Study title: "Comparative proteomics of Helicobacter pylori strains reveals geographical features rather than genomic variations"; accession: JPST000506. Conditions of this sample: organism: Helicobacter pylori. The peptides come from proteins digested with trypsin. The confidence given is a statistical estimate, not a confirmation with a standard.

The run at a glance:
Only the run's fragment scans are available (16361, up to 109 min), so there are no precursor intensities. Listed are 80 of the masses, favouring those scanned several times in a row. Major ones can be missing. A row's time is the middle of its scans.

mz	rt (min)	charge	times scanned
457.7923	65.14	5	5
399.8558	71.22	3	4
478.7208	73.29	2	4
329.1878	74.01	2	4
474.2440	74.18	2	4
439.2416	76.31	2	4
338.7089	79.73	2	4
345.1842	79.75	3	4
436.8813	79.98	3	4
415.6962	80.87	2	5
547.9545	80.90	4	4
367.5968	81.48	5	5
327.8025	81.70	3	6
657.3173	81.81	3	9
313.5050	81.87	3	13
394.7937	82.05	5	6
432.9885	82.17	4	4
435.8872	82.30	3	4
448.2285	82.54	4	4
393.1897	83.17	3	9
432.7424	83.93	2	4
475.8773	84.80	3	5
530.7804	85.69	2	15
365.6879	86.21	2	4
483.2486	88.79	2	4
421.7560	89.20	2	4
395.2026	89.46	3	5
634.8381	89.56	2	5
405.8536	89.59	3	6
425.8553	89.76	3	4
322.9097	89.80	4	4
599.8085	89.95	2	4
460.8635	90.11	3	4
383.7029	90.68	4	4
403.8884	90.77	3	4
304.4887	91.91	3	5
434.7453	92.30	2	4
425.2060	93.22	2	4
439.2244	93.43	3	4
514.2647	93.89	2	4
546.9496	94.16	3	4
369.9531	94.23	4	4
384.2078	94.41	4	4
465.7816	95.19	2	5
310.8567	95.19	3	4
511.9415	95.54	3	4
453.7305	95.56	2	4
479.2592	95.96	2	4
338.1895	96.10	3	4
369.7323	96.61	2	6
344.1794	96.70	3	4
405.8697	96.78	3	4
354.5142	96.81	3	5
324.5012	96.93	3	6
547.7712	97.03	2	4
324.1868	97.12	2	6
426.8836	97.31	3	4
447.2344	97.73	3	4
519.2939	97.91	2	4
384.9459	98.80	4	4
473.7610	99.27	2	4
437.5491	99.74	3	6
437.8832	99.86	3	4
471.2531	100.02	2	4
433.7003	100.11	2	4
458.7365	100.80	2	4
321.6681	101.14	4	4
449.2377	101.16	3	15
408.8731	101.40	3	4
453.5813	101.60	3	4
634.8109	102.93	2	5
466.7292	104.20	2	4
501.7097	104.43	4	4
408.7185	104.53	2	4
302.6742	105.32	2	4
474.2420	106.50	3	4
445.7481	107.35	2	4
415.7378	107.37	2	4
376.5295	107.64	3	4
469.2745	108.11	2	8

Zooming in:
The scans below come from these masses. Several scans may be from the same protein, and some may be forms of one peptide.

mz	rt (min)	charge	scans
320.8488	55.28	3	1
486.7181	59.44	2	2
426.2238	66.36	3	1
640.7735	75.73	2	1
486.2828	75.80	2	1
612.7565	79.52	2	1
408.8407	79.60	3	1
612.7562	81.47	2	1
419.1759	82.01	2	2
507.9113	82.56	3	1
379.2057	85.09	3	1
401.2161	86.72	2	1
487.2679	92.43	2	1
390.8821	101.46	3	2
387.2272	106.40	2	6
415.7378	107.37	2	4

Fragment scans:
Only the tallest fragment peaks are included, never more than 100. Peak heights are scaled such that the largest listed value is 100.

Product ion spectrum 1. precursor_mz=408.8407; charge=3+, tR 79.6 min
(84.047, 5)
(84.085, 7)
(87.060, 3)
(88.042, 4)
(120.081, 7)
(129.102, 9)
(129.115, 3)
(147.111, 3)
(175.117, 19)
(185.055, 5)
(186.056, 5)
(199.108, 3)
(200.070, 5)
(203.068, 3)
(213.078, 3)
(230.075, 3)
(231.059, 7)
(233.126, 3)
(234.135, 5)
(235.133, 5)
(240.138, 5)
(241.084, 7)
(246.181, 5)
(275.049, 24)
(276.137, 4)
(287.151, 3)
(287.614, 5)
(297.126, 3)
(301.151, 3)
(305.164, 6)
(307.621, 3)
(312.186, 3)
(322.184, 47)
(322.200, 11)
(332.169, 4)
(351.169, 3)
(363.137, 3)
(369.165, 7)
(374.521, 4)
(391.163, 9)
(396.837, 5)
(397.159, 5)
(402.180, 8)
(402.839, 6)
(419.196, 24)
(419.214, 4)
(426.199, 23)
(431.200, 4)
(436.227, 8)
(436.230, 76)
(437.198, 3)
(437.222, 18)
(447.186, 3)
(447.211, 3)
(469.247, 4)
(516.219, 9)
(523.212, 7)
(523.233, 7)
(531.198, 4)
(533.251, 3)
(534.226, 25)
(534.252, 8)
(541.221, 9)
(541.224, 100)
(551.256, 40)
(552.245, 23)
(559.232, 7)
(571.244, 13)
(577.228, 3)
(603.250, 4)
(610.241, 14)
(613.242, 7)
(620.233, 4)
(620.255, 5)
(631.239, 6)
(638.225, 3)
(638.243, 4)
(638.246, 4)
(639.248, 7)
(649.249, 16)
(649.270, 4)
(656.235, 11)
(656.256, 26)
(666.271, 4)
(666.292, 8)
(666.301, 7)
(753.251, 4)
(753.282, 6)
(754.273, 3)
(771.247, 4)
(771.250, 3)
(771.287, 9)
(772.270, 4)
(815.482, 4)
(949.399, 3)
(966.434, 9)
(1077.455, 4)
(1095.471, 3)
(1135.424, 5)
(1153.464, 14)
Peak identities:
175.117	y1 +R
322.184	y2 +F
436.230	y3 +N
551.256	y4 +D
276.137	y4²⁺
666.292	y5 +N[Deamidated]
391.163	y6²⁺ +D
966.434	y8 +KG
1095.471	y9 +E
559.232	b5
305.164	y2-NH3
419.196	y3-NH3
533.251	y4-H2O
534.226	y4-NH3
649.249	y5-NH3
949.399	y8-NH3
1077.455	y9-H2O
241.084	b2-H2O
426.199	b4-H2O
541.224	b5-H2O
656.256	b6-H2O
771.287	b7-H2O
772.270	b7-NH3
402.839	prec-H2O³⁺
230.075	internal DN
231.059	internal DN[Deamidated]
301.151	internal KGD
120.081	F immonium
129.115	R immonium
Putative IDs:
1) EEKGDN[Deamidated]DNFR 95%
From: Urease subunit beta (ureB, P69996)

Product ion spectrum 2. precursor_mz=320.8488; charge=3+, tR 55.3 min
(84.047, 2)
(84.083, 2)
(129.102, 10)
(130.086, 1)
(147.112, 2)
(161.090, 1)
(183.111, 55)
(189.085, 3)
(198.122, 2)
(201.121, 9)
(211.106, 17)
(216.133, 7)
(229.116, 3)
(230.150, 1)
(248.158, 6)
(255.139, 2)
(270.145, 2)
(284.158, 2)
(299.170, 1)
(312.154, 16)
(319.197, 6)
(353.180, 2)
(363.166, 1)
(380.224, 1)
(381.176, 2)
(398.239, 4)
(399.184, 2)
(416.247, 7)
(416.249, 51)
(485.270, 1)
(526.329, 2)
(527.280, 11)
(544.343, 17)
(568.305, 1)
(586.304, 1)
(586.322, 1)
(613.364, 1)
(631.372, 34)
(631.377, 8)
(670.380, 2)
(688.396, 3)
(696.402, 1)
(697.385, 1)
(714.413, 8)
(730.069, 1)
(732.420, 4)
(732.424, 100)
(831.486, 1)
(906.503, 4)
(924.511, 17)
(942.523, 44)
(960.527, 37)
Peak identities:
147.112	y1 +K
248.158	y2 +T
319.197	y3 +A
416.249	y4 +P
544.343	y5 +K
631.377	y6 +S
732.424	y7 +T
831.486	y8 +V
229.116	b2 +EV
129.102	y1-H2O
130.086	y1-NH3
230.150	y2-H2O
398.239	y4-H2O
526.329	y5-H2O
613.364	y6-H2O
714.413	y7-H2O
211.106	b2-H2O
312.154	b3-H2O
399.184	b4-H2O
527.280	b5-H2O
201.121	a2
960.527	prec
161.090	internal TS-CO
189.085	internal TS
198.122	internal SK-H2O
216.133	internal SK
270.145	internal PAT
Putative IDs:
1) EVTSKPATK 99%
From: a variant or close relative of Urease subunit beta (ureB, P69996)

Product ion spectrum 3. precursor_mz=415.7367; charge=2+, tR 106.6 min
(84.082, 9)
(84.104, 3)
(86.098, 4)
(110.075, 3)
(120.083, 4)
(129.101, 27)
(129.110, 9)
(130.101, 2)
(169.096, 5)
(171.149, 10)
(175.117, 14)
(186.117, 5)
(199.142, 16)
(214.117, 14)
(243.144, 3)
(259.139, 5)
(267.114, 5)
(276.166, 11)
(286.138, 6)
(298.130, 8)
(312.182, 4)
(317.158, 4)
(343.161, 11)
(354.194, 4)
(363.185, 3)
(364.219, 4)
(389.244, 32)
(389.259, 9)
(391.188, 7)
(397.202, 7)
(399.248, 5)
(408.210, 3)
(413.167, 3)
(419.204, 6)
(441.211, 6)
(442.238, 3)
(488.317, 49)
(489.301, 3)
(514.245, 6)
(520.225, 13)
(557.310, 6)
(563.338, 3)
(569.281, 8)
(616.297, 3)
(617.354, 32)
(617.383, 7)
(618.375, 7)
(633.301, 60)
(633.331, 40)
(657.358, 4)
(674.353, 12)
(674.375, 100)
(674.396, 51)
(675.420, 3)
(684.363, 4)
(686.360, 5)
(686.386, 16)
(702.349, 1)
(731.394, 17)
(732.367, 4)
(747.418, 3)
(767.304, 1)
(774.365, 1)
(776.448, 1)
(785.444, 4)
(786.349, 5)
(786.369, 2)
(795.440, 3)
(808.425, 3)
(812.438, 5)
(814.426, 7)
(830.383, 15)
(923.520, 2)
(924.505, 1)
Peak identities:
175.117	y1 +R
276.166	y2 +T
389.244	y3 +I
488.317	y4 +V
617.354	y5 +E
674.375	y6 +G
214.117	b2 +[Carbamidomethyl]-VG
343.161	b3 +E
442.238	b4 +V
259.139	y2-NH3
657.358	y6-NH3
129.101	a1
286.138	internal GEV
86.098	L/I immonium
Putative IDs:
1) [Carbamidomethyl]-VGEVITR 70%
From: Urease subunit beta (ureB, P69996), if the peptide is right

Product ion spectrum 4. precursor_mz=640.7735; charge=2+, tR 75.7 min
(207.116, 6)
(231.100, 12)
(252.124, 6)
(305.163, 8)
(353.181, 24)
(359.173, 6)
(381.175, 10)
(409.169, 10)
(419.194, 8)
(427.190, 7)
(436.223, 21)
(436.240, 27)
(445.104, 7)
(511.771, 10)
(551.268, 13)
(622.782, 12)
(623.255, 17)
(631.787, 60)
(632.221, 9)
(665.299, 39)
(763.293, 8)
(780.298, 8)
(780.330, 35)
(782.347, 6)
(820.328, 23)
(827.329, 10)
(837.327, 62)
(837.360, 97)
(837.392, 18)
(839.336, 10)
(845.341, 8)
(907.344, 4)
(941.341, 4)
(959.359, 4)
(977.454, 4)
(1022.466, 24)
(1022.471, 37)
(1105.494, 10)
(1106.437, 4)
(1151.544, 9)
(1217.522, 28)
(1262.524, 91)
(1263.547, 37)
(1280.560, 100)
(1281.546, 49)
Compared with scan 1, this peptide measures about 56.03 Da heavier. Recurring here: that scan's y3 and y4. Shifted by that mass: scan 1's y8 to 1022.466.
Peak identities:
436.223	y3 +NFR
551.268	y4 +D
665.299	y5 +N
780.330	y6 +D
837.360	y7 +G
1022.466	y8 +K[Carbamidomethyl]
845.341	b7
959.359	b8 +N
1106.437	b9 +F
305.163	y2-NH3
763.293	y6-NH3
820.328	y7-NH3
427.190	b3-NH3
827.329	b7-H2O
941.341	b8-H2O
231.100	a2
Putative IDs:
1) EEK[Carbamidomethyl]GDNDNFR 70%
From: Urease subunit beta (ureB, P69996), if the peptide is right

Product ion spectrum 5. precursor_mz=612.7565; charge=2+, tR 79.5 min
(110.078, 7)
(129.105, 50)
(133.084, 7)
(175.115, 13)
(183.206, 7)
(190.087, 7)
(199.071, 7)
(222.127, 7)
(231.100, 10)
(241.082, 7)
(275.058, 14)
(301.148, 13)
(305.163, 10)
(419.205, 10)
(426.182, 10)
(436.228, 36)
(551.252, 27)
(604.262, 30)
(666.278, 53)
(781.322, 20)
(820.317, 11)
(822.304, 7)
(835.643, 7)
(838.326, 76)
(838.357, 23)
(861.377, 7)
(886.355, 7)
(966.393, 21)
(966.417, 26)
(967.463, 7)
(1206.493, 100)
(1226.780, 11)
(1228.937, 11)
Same neutral mass as scan 1, in a different charge state and at about the same time. The peaks in common include scan 1's y1, y3, y4, y5 and y8.
Peak identities:
175.115	y1 +R
436.228	y3 +NF
551.252	y4 +D
666.278	y5 +N[Deamidated]
838.326	y7 +GD
966.417	y8 +K
419.205	y3-NH3
820.317	y7-H2O
241.082	b2-H2O
301.148	internal KGD
Putative IDs:
1) EEKGDN[Deamidated]DNFR 99%
From: Urease subunit beta (ureB, P69996)

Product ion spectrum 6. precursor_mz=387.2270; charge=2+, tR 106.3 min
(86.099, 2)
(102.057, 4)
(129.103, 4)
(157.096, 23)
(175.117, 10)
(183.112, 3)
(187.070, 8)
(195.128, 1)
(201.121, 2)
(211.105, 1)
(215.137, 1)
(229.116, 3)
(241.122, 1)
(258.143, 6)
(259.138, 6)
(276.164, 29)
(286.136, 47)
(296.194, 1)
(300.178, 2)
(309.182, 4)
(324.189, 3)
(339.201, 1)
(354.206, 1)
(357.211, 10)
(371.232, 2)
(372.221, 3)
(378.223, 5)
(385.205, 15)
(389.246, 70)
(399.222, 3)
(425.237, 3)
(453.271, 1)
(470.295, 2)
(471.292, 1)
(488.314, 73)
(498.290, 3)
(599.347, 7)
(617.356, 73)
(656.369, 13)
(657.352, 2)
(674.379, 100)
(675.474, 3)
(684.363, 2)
Peak identities:
175.117	y1 +R
276.164	y2 +T
389.246	y3 +I
488.314	y4 +V
617.356	y5 +E
309.182	y5²⁺
674.379	y6 +G
157.096	b2 +VG
286.136	b3 +E
385.205	b4 +V
498.290	b5 +I
259.138	y2-NH3
371.232	y3-H2O
372.221	y3-NH3
471.292	y4-NH3
599.347	y5-H2O
300.178	y5-H2O²⁺
656.369	y6-H2O
657.352	y6-NH3
129.103	a2
258.143	a3
357.211	a4
470.295	a5
378.223	prec-H2O²⁺
187.070	internal GE
201.121	internal EV-CO
211.105	internal EV-H2O
215.137	internal IT
229.116	internal EV
399.222	internal GEVI
Putative IDs:
1) VGEVITR 99%
From: Urease subunit beta (ureB, P69996)

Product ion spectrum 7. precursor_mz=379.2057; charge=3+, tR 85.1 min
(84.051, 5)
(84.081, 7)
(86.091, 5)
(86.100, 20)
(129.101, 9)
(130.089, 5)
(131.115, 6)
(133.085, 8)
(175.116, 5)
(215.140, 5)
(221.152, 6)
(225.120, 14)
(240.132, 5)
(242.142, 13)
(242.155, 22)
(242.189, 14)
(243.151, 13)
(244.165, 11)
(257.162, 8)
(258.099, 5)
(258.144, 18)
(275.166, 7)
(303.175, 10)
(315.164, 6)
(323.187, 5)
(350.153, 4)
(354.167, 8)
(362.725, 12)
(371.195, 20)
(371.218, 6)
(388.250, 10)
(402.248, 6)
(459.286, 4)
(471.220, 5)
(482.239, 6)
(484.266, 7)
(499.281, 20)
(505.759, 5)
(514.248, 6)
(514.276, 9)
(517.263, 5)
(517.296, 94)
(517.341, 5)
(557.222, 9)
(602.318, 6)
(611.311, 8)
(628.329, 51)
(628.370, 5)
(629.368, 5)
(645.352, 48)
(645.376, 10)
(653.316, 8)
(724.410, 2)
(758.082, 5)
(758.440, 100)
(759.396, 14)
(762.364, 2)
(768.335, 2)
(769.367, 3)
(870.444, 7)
Peak identities: -
Putative IDs: unidentified

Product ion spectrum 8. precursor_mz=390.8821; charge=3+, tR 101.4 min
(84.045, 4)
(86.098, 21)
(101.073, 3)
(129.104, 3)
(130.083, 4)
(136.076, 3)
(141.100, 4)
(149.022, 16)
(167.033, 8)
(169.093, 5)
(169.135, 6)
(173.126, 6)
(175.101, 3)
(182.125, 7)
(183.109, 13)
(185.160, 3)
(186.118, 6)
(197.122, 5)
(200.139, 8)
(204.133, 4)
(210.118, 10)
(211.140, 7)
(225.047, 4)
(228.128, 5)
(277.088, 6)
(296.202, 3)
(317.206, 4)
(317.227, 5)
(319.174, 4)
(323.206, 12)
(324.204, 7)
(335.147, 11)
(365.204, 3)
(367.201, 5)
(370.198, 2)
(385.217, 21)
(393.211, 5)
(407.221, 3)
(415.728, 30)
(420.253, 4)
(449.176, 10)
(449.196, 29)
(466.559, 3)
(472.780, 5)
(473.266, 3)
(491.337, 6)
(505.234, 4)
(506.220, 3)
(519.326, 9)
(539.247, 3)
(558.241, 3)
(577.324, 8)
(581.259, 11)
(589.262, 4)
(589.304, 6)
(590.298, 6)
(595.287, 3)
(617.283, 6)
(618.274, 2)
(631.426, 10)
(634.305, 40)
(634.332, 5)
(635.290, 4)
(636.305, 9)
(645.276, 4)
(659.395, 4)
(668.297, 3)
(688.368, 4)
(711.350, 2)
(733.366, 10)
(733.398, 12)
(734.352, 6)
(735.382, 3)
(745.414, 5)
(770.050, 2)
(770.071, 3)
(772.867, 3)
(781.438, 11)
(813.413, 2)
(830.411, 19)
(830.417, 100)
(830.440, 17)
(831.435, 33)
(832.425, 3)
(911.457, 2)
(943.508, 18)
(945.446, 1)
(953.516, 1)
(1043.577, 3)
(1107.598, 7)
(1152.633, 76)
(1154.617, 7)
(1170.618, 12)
Peak identities:
335.147	y2 +C[Carbamidomethyl]R
449.196	y3 +N
634.305	y4 +K[Carbamidomethyl]
733.366	y5 +V
830.440	y6 +P
943.508	y7 +L
617.283	y4-NH3
813.413	y6-NH3
323.206	b3-H2O
420.253	b4-H2O
519.326	b5-H2O
200.139	a2
385.217	prec-NH3³⁺
84.045	Q-NH3 immonium
86.098	L/I immonium
Putative IDs:
1) QVLPVK[Carbamidomethyl]NC[Carbamidomethyl]R 75%
From: Urease subunit beta (ureB, P69996), if the peptide is right

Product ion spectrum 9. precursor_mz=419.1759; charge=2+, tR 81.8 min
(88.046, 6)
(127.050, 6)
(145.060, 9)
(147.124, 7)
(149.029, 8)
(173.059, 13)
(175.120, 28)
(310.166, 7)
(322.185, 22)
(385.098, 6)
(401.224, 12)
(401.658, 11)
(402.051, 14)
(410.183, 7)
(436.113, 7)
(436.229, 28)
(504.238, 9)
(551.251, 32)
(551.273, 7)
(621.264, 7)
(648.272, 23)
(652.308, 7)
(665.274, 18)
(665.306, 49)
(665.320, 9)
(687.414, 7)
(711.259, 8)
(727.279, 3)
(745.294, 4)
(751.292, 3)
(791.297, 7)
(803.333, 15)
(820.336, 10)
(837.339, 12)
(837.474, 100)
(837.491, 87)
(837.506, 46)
Compared with scan 5, the neutral mass is about 387.16 Da lighter. The peaks in common include that scan's y1, y3 and y4.
Peak identities:
175.120	y1 +R
322.185	y2 +F
436.229	y3 +N
551.251	y4 +D
665.306	y5 +N
173.059	b2 +GD
648.272	y5-NH3
385.098	b4-NH3
145.060	a2
Putative IDs:
1) GDNDNFR 99%
From: Urease subunit beta (ureB, P69996)

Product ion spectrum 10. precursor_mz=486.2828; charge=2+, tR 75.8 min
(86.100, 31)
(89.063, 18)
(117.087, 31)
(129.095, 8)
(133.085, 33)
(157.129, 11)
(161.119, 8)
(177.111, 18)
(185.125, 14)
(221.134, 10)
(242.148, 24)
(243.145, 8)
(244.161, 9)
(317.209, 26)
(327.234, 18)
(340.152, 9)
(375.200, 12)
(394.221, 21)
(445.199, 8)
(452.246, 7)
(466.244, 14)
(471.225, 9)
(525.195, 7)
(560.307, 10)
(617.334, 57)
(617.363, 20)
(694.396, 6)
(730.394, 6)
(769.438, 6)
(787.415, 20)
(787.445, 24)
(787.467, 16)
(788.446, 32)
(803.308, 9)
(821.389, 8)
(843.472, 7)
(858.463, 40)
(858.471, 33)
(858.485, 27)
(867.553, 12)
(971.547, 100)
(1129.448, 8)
Peak identities:
375.200	y4
560.307	y5 +K[Carbamidomethyl]
617.334	y6 +G
787.445	y8 +GI
394.221	y8²⁺
858.485	y9 +A
185.125	b2 +IA
242.148	b3 +G
243.145	y2-H2O
694.396	b8-NH3
Putative IDs:
1) IAGIGK[Carbamidomethyl]GGNK 75%
From: Urease subunit beta (ureB, P69996), if the peptide is right

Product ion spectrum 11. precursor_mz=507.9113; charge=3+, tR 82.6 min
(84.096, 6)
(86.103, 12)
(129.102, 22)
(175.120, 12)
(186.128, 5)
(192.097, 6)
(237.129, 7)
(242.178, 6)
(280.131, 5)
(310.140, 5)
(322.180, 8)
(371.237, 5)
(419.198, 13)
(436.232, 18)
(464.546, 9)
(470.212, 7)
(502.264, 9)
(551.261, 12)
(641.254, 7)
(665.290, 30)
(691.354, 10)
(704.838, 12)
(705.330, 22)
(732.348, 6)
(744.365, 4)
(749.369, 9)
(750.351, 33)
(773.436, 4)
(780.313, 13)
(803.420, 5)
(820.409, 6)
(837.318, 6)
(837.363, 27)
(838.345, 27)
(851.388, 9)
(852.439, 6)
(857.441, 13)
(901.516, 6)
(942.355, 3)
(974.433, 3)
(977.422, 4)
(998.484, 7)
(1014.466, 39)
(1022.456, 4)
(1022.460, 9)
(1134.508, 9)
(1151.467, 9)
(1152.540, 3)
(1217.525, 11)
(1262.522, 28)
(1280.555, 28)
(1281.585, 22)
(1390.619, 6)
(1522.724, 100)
Peak identities:
175.120	y1 +R
436.232	y3 +NF
551.261	y4 +D
665.290	y5 +N
780.313	y6 +D
837.363	y7 +G
1022.460	y8 +K[Carbamidomethyl]
1280.555	y10 +EE
704.838	y11²⁺ +K
857.441	b7
419.198	y3-NH3
1262.522	y10-H2O
1390.619	y11-H2O
Putative IDs:
1) LKEEK[Carbamidomethyl]GDNDNFR 45%
2) LKEE[Carbamidomethyl]KGDNDNFR 10%
3) LKEEKGD[Carbamidomethyl]NDNFR 5%
4) LKE[Carbamidomethyl]EKGDNDNFR 5%
Localization is not certain.
From: Urease subunit beta (ureB, P69996), if the peptide is right

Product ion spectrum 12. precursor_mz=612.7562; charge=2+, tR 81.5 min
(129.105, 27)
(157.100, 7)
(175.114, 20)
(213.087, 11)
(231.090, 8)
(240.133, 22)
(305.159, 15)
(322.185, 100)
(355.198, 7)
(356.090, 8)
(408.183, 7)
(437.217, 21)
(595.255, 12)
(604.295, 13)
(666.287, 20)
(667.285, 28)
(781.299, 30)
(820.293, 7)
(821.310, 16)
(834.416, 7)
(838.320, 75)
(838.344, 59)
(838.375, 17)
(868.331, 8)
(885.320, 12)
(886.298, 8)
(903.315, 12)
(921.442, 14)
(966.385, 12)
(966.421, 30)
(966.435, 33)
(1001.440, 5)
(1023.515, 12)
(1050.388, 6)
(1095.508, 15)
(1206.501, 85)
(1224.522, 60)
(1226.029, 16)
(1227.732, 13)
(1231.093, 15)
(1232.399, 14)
Same precursor as scan 5, but 2 min later. A modification may sit on another residue here, which would move the fragments between the two sites. Recurring here: scan 5's y5, y7 and y8.
Peak identities:
322.185	y2 +FR
437.217	y3 +N[Deamidated]
666.287	y5 +ND
781.299	y6 +D
838.344	y7 +G
966.421	y8 +K
903.315	b8
1050.388	b9 +F
305.159	y2-NH3
821.310	y7-NH3
885.320	b8-H2O
886.298	b8-NH3
Putative IDs:
1) EEKGDNDN[Deamidated]FR 99%
From: Urease subunit beta (ureB, P69996)

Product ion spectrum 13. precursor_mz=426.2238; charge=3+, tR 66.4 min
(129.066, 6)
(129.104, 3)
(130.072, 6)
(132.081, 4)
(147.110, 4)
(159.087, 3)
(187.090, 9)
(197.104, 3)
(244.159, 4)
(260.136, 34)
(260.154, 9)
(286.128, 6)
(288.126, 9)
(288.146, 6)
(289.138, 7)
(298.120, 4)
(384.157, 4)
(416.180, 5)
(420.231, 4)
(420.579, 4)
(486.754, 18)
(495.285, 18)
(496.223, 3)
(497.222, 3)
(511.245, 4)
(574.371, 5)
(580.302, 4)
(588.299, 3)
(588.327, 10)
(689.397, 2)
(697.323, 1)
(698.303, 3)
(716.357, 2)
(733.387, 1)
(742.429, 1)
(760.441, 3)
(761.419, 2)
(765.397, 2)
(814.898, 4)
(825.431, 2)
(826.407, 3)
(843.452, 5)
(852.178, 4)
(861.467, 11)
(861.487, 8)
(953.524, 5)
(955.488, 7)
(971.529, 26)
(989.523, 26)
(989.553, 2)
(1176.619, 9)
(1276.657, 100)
Peak identities:
147.110	y1 +K
574.371	y4 +K[Carbamidomethyl]NK
689.397	y5 +D
760.441	y6 +A
861.487	y7 +T
989.523	y8 +Q
495.285	y8²⁺
588.327	y9²⁺ +W
129.104	y1-H2O
742.429	y6-H2O
843.452	y7-H2O
971.529	y8-H2O
486.754	y8-NH3²⁺
260.136	a2
420.231	prec-H2O³⁺
416.180	internal QTAD
Putative IDs:
1) TWQTADK[Carbamidomethyl]NKK 35%
2) TWQTADKNK[Carbamidomethyl]K 35%
Localization is not certain.
From: Urease subunit beta (ureB, P69996), if the peptide is right

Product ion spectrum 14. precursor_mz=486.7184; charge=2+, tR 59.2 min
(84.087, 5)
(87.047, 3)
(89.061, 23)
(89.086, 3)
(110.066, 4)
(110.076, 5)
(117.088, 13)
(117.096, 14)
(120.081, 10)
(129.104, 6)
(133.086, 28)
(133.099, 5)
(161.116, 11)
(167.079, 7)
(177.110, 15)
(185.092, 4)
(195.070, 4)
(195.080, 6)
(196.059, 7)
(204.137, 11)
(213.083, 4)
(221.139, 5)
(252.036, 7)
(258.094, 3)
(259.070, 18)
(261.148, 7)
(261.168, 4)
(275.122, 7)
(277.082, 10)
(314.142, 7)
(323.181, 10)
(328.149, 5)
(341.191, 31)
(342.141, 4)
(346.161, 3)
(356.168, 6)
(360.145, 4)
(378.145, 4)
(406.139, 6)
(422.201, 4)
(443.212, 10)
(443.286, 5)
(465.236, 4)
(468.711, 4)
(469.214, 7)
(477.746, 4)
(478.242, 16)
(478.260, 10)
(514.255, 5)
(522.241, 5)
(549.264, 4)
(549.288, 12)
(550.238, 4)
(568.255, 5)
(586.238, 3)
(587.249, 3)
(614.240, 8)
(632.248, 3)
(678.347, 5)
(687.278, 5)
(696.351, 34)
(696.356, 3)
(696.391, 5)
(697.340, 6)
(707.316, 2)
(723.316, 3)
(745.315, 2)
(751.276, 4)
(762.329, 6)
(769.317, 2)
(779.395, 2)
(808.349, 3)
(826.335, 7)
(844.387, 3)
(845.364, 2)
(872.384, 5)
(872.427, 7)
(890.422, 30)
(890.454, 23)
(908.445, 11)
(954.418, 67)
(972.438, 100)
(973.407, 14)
Peak identities:
204.137	y2 +GK
341.191	y3 +H
478.260	y4 +H
549.288	y5 +A
696.356	y6 +F
422.201	y7²⁺ +M[Oxidation]
277.082	b2 +EM[Oxidation]
632.248	b5 +FAH
769.317	b6 +H
826.335	b7 +G
129.104	y1-H2O
323.181	y3-H2O
779.395	y7-CH4SO
259.070	b2-H2O
406.139	b3-H2O
568.255	b5-CH4SO
614.240	b5-H2O
762.329	b7-CH4SO
972.438	prec
120.081	F immonium
Putative IDs:
1) EM[Oxidation]FAHHGK 99%
From: Urease subunit beta (ureB, P69996)

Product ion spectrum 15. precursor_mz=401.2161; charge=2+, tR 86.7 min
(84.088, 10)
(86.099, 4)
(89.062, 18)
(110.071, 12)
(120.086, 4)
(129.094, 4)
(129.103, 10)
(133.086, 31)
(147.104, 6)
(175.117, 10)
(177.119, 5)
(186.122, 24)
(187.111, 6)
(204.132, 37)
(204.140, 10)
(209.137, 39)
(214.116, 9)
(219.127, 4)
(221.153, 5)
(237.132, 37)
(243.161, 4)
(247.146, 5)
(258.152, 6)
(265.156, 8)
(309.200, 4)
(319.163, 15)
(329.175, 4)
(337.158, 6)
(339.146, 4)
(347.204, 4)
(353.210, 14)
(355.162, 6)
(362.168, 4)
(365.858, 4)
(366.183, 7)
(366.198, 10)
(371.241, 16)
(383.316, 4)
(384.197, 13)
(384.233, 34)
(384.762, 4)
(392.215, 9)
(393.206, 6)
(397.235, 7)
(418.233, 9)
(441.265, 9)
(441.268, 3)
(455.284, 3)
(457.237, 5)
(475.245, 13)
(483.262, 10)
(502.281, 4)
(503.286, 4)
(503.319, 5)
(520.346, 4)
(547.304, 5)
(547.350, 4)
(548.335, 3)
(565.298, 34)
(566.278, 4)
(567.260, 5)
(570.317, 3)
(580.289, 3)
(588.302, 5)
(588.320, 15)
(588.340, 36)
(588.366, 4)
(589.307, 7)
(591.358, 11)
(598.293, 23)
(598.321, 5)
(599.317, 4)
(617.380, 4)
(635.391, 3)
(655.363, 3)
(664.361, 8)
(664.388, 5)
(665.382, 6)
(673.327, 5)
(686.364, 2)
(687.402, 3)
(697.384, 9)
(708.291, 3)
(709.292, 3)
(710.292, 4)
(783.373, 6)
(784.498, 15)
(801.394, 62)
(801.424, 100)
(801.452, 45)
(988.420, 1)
Peak identities:
204.132	y2 +GK
319.163	y3 +D
418.233	y4 +V
565.298	y5 +F
664.361	y6 +V
237.132	b2 +HV
384.197	b3 +F
483.262	b4 +V
598.293	b5 +D
129.103	y1-H2O
186.122	y2-H2O
187.111	y2-NH3
219.127	b2-H2O
366.198	b3-H2O
580.289	b5-H2O
209.137	a2
392.215	prec-H2O²⁺
362.168	internal FVD
110.071	H immonium
Putative IDs:
1) HVFVDGK 90%
From: Urease subunit beta (ureB, P69996)

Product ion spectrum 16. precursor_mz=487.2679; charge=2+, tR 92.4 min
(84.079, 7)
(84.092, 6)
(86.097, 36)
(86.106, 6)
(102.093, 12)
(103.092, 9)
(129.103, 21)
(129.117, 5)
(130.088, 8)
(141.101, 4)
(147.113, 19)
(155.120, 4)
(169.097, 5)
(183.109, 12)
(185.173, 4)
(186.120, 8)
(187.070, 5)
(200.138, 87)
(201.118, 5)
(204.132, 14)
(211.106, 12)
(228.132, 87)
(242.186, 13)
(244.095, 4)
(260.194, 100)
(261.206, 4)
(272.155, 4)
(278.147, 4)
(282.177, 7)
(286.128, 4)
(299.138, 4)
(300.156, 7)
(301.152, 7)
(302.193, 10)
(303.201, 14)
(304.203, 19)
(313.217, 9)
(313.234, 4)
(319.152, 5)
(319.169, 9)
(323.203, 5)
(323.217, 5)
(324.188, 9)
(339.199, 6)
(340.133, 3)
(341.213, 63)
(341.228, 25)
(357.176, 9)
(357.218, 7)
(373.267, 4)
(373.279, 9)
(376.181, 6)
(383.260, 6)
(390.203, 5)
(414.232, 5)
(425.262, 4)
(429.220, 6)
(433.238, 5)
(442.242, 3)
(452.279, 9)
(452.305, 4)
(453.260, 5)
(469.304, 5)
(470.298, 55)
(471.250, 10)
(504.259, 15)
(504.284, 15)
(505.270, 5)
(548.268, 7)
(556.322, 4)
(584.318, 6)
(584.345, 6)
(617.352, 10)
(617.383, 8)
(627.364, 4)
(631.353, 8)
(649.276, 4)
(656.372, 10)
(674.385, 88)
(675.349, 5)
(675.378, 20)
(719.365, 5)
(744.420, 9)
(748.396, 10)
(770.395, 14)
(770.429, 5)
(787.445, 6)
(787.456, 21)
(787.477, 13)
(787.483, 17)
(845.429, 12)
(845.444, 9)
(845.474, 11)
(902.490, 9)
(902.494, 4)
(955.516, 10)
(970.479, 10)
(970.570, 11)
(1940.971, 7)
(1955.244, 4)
Peak identities:
147.113	y1 +K
204.132	y2 +G
376.181	y3 +D[Carbamidomethyl]
504.284	y4 +K
617.352	y5 +I
674.385	y6 +G
787.477	y7 +I
902.494	y8 +D
187.070	b2 +AD
300.156	b3 +I
357.176	b4 +G
770.395	b7 +IKD[Carbamidomethyl]
129.103	y1-H2O
130.088	y1-NH3
656.372	y6-H2O
770.429	y7-NH3
272.155	a3
414.232	internal IKD[Carbamidomethyl]
86.097	L/I immonium
Putative IDs:
1) ADIGIKD[Carbamidomethyl]GK 60%
2) ADIGIK[Carbamidomethyl]DGK 10%
Localization is not certain.
From: Urease subunit beta (ureB, P69996), if the peptide is right

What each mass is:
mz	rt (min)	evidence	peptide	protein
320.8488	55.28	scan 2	EVTSKPATK	a variant or close relative of ureB
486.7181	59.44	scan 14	EM[Oxidation]FAHHGK	ureB
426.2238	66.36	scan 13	TWQTADK[Carbamidomethyl]NKK (only a guess)	ureB, if the peptide is right
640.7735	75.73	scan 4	EEK[Carbamidomethyl]GDNDNFR (uncertain)	ureB, if the peptide is right
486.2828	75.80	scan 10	IAGIGK[Carbamidomethyl]GGNK (uncertain)	ureB, if the peptide is right
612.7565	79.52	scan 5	EEKGDN[Deamidated]DNFR	ureB
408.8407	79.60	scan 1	EEKGDN[Deamidated]DNFR	ureB
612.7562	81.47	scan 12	EEKGDNDN[Deamidated]FR	ureB
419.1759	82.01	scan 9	GDNDNFR	ureB
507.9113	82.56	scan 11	LKEEK[Carbamidomethyl]GDNDNFR (only a guess)	ureB, if the peptide is right
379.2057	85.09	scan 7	unlabelled	-
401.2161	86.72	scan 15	HVFVDGK	ureB
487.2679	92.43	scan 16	ADIGIKD[Carbamidomethyl]GK (uncertain)	ureB, if the peptide is right
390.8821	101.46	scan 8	QVLPVK[Carbamidomethyl]NC[Carbamidomethyl]R (uncertain)	ureB, if the peptide is right
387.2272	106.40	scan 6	VGEVITR	ureB
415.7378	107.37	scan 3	[Carbamidomethyl]-VGEVITR (uncertain)	ureB, if the peptide is right

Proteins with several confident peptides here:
- Scans 1, 2, 5, 6, 9, 12, 14 and 15: 6 peptides of Urease subunit beta (ureB, P69996) or of its close relatives. Scans 3, 4, 8, 10, 11, 13 and 16 may belong here too.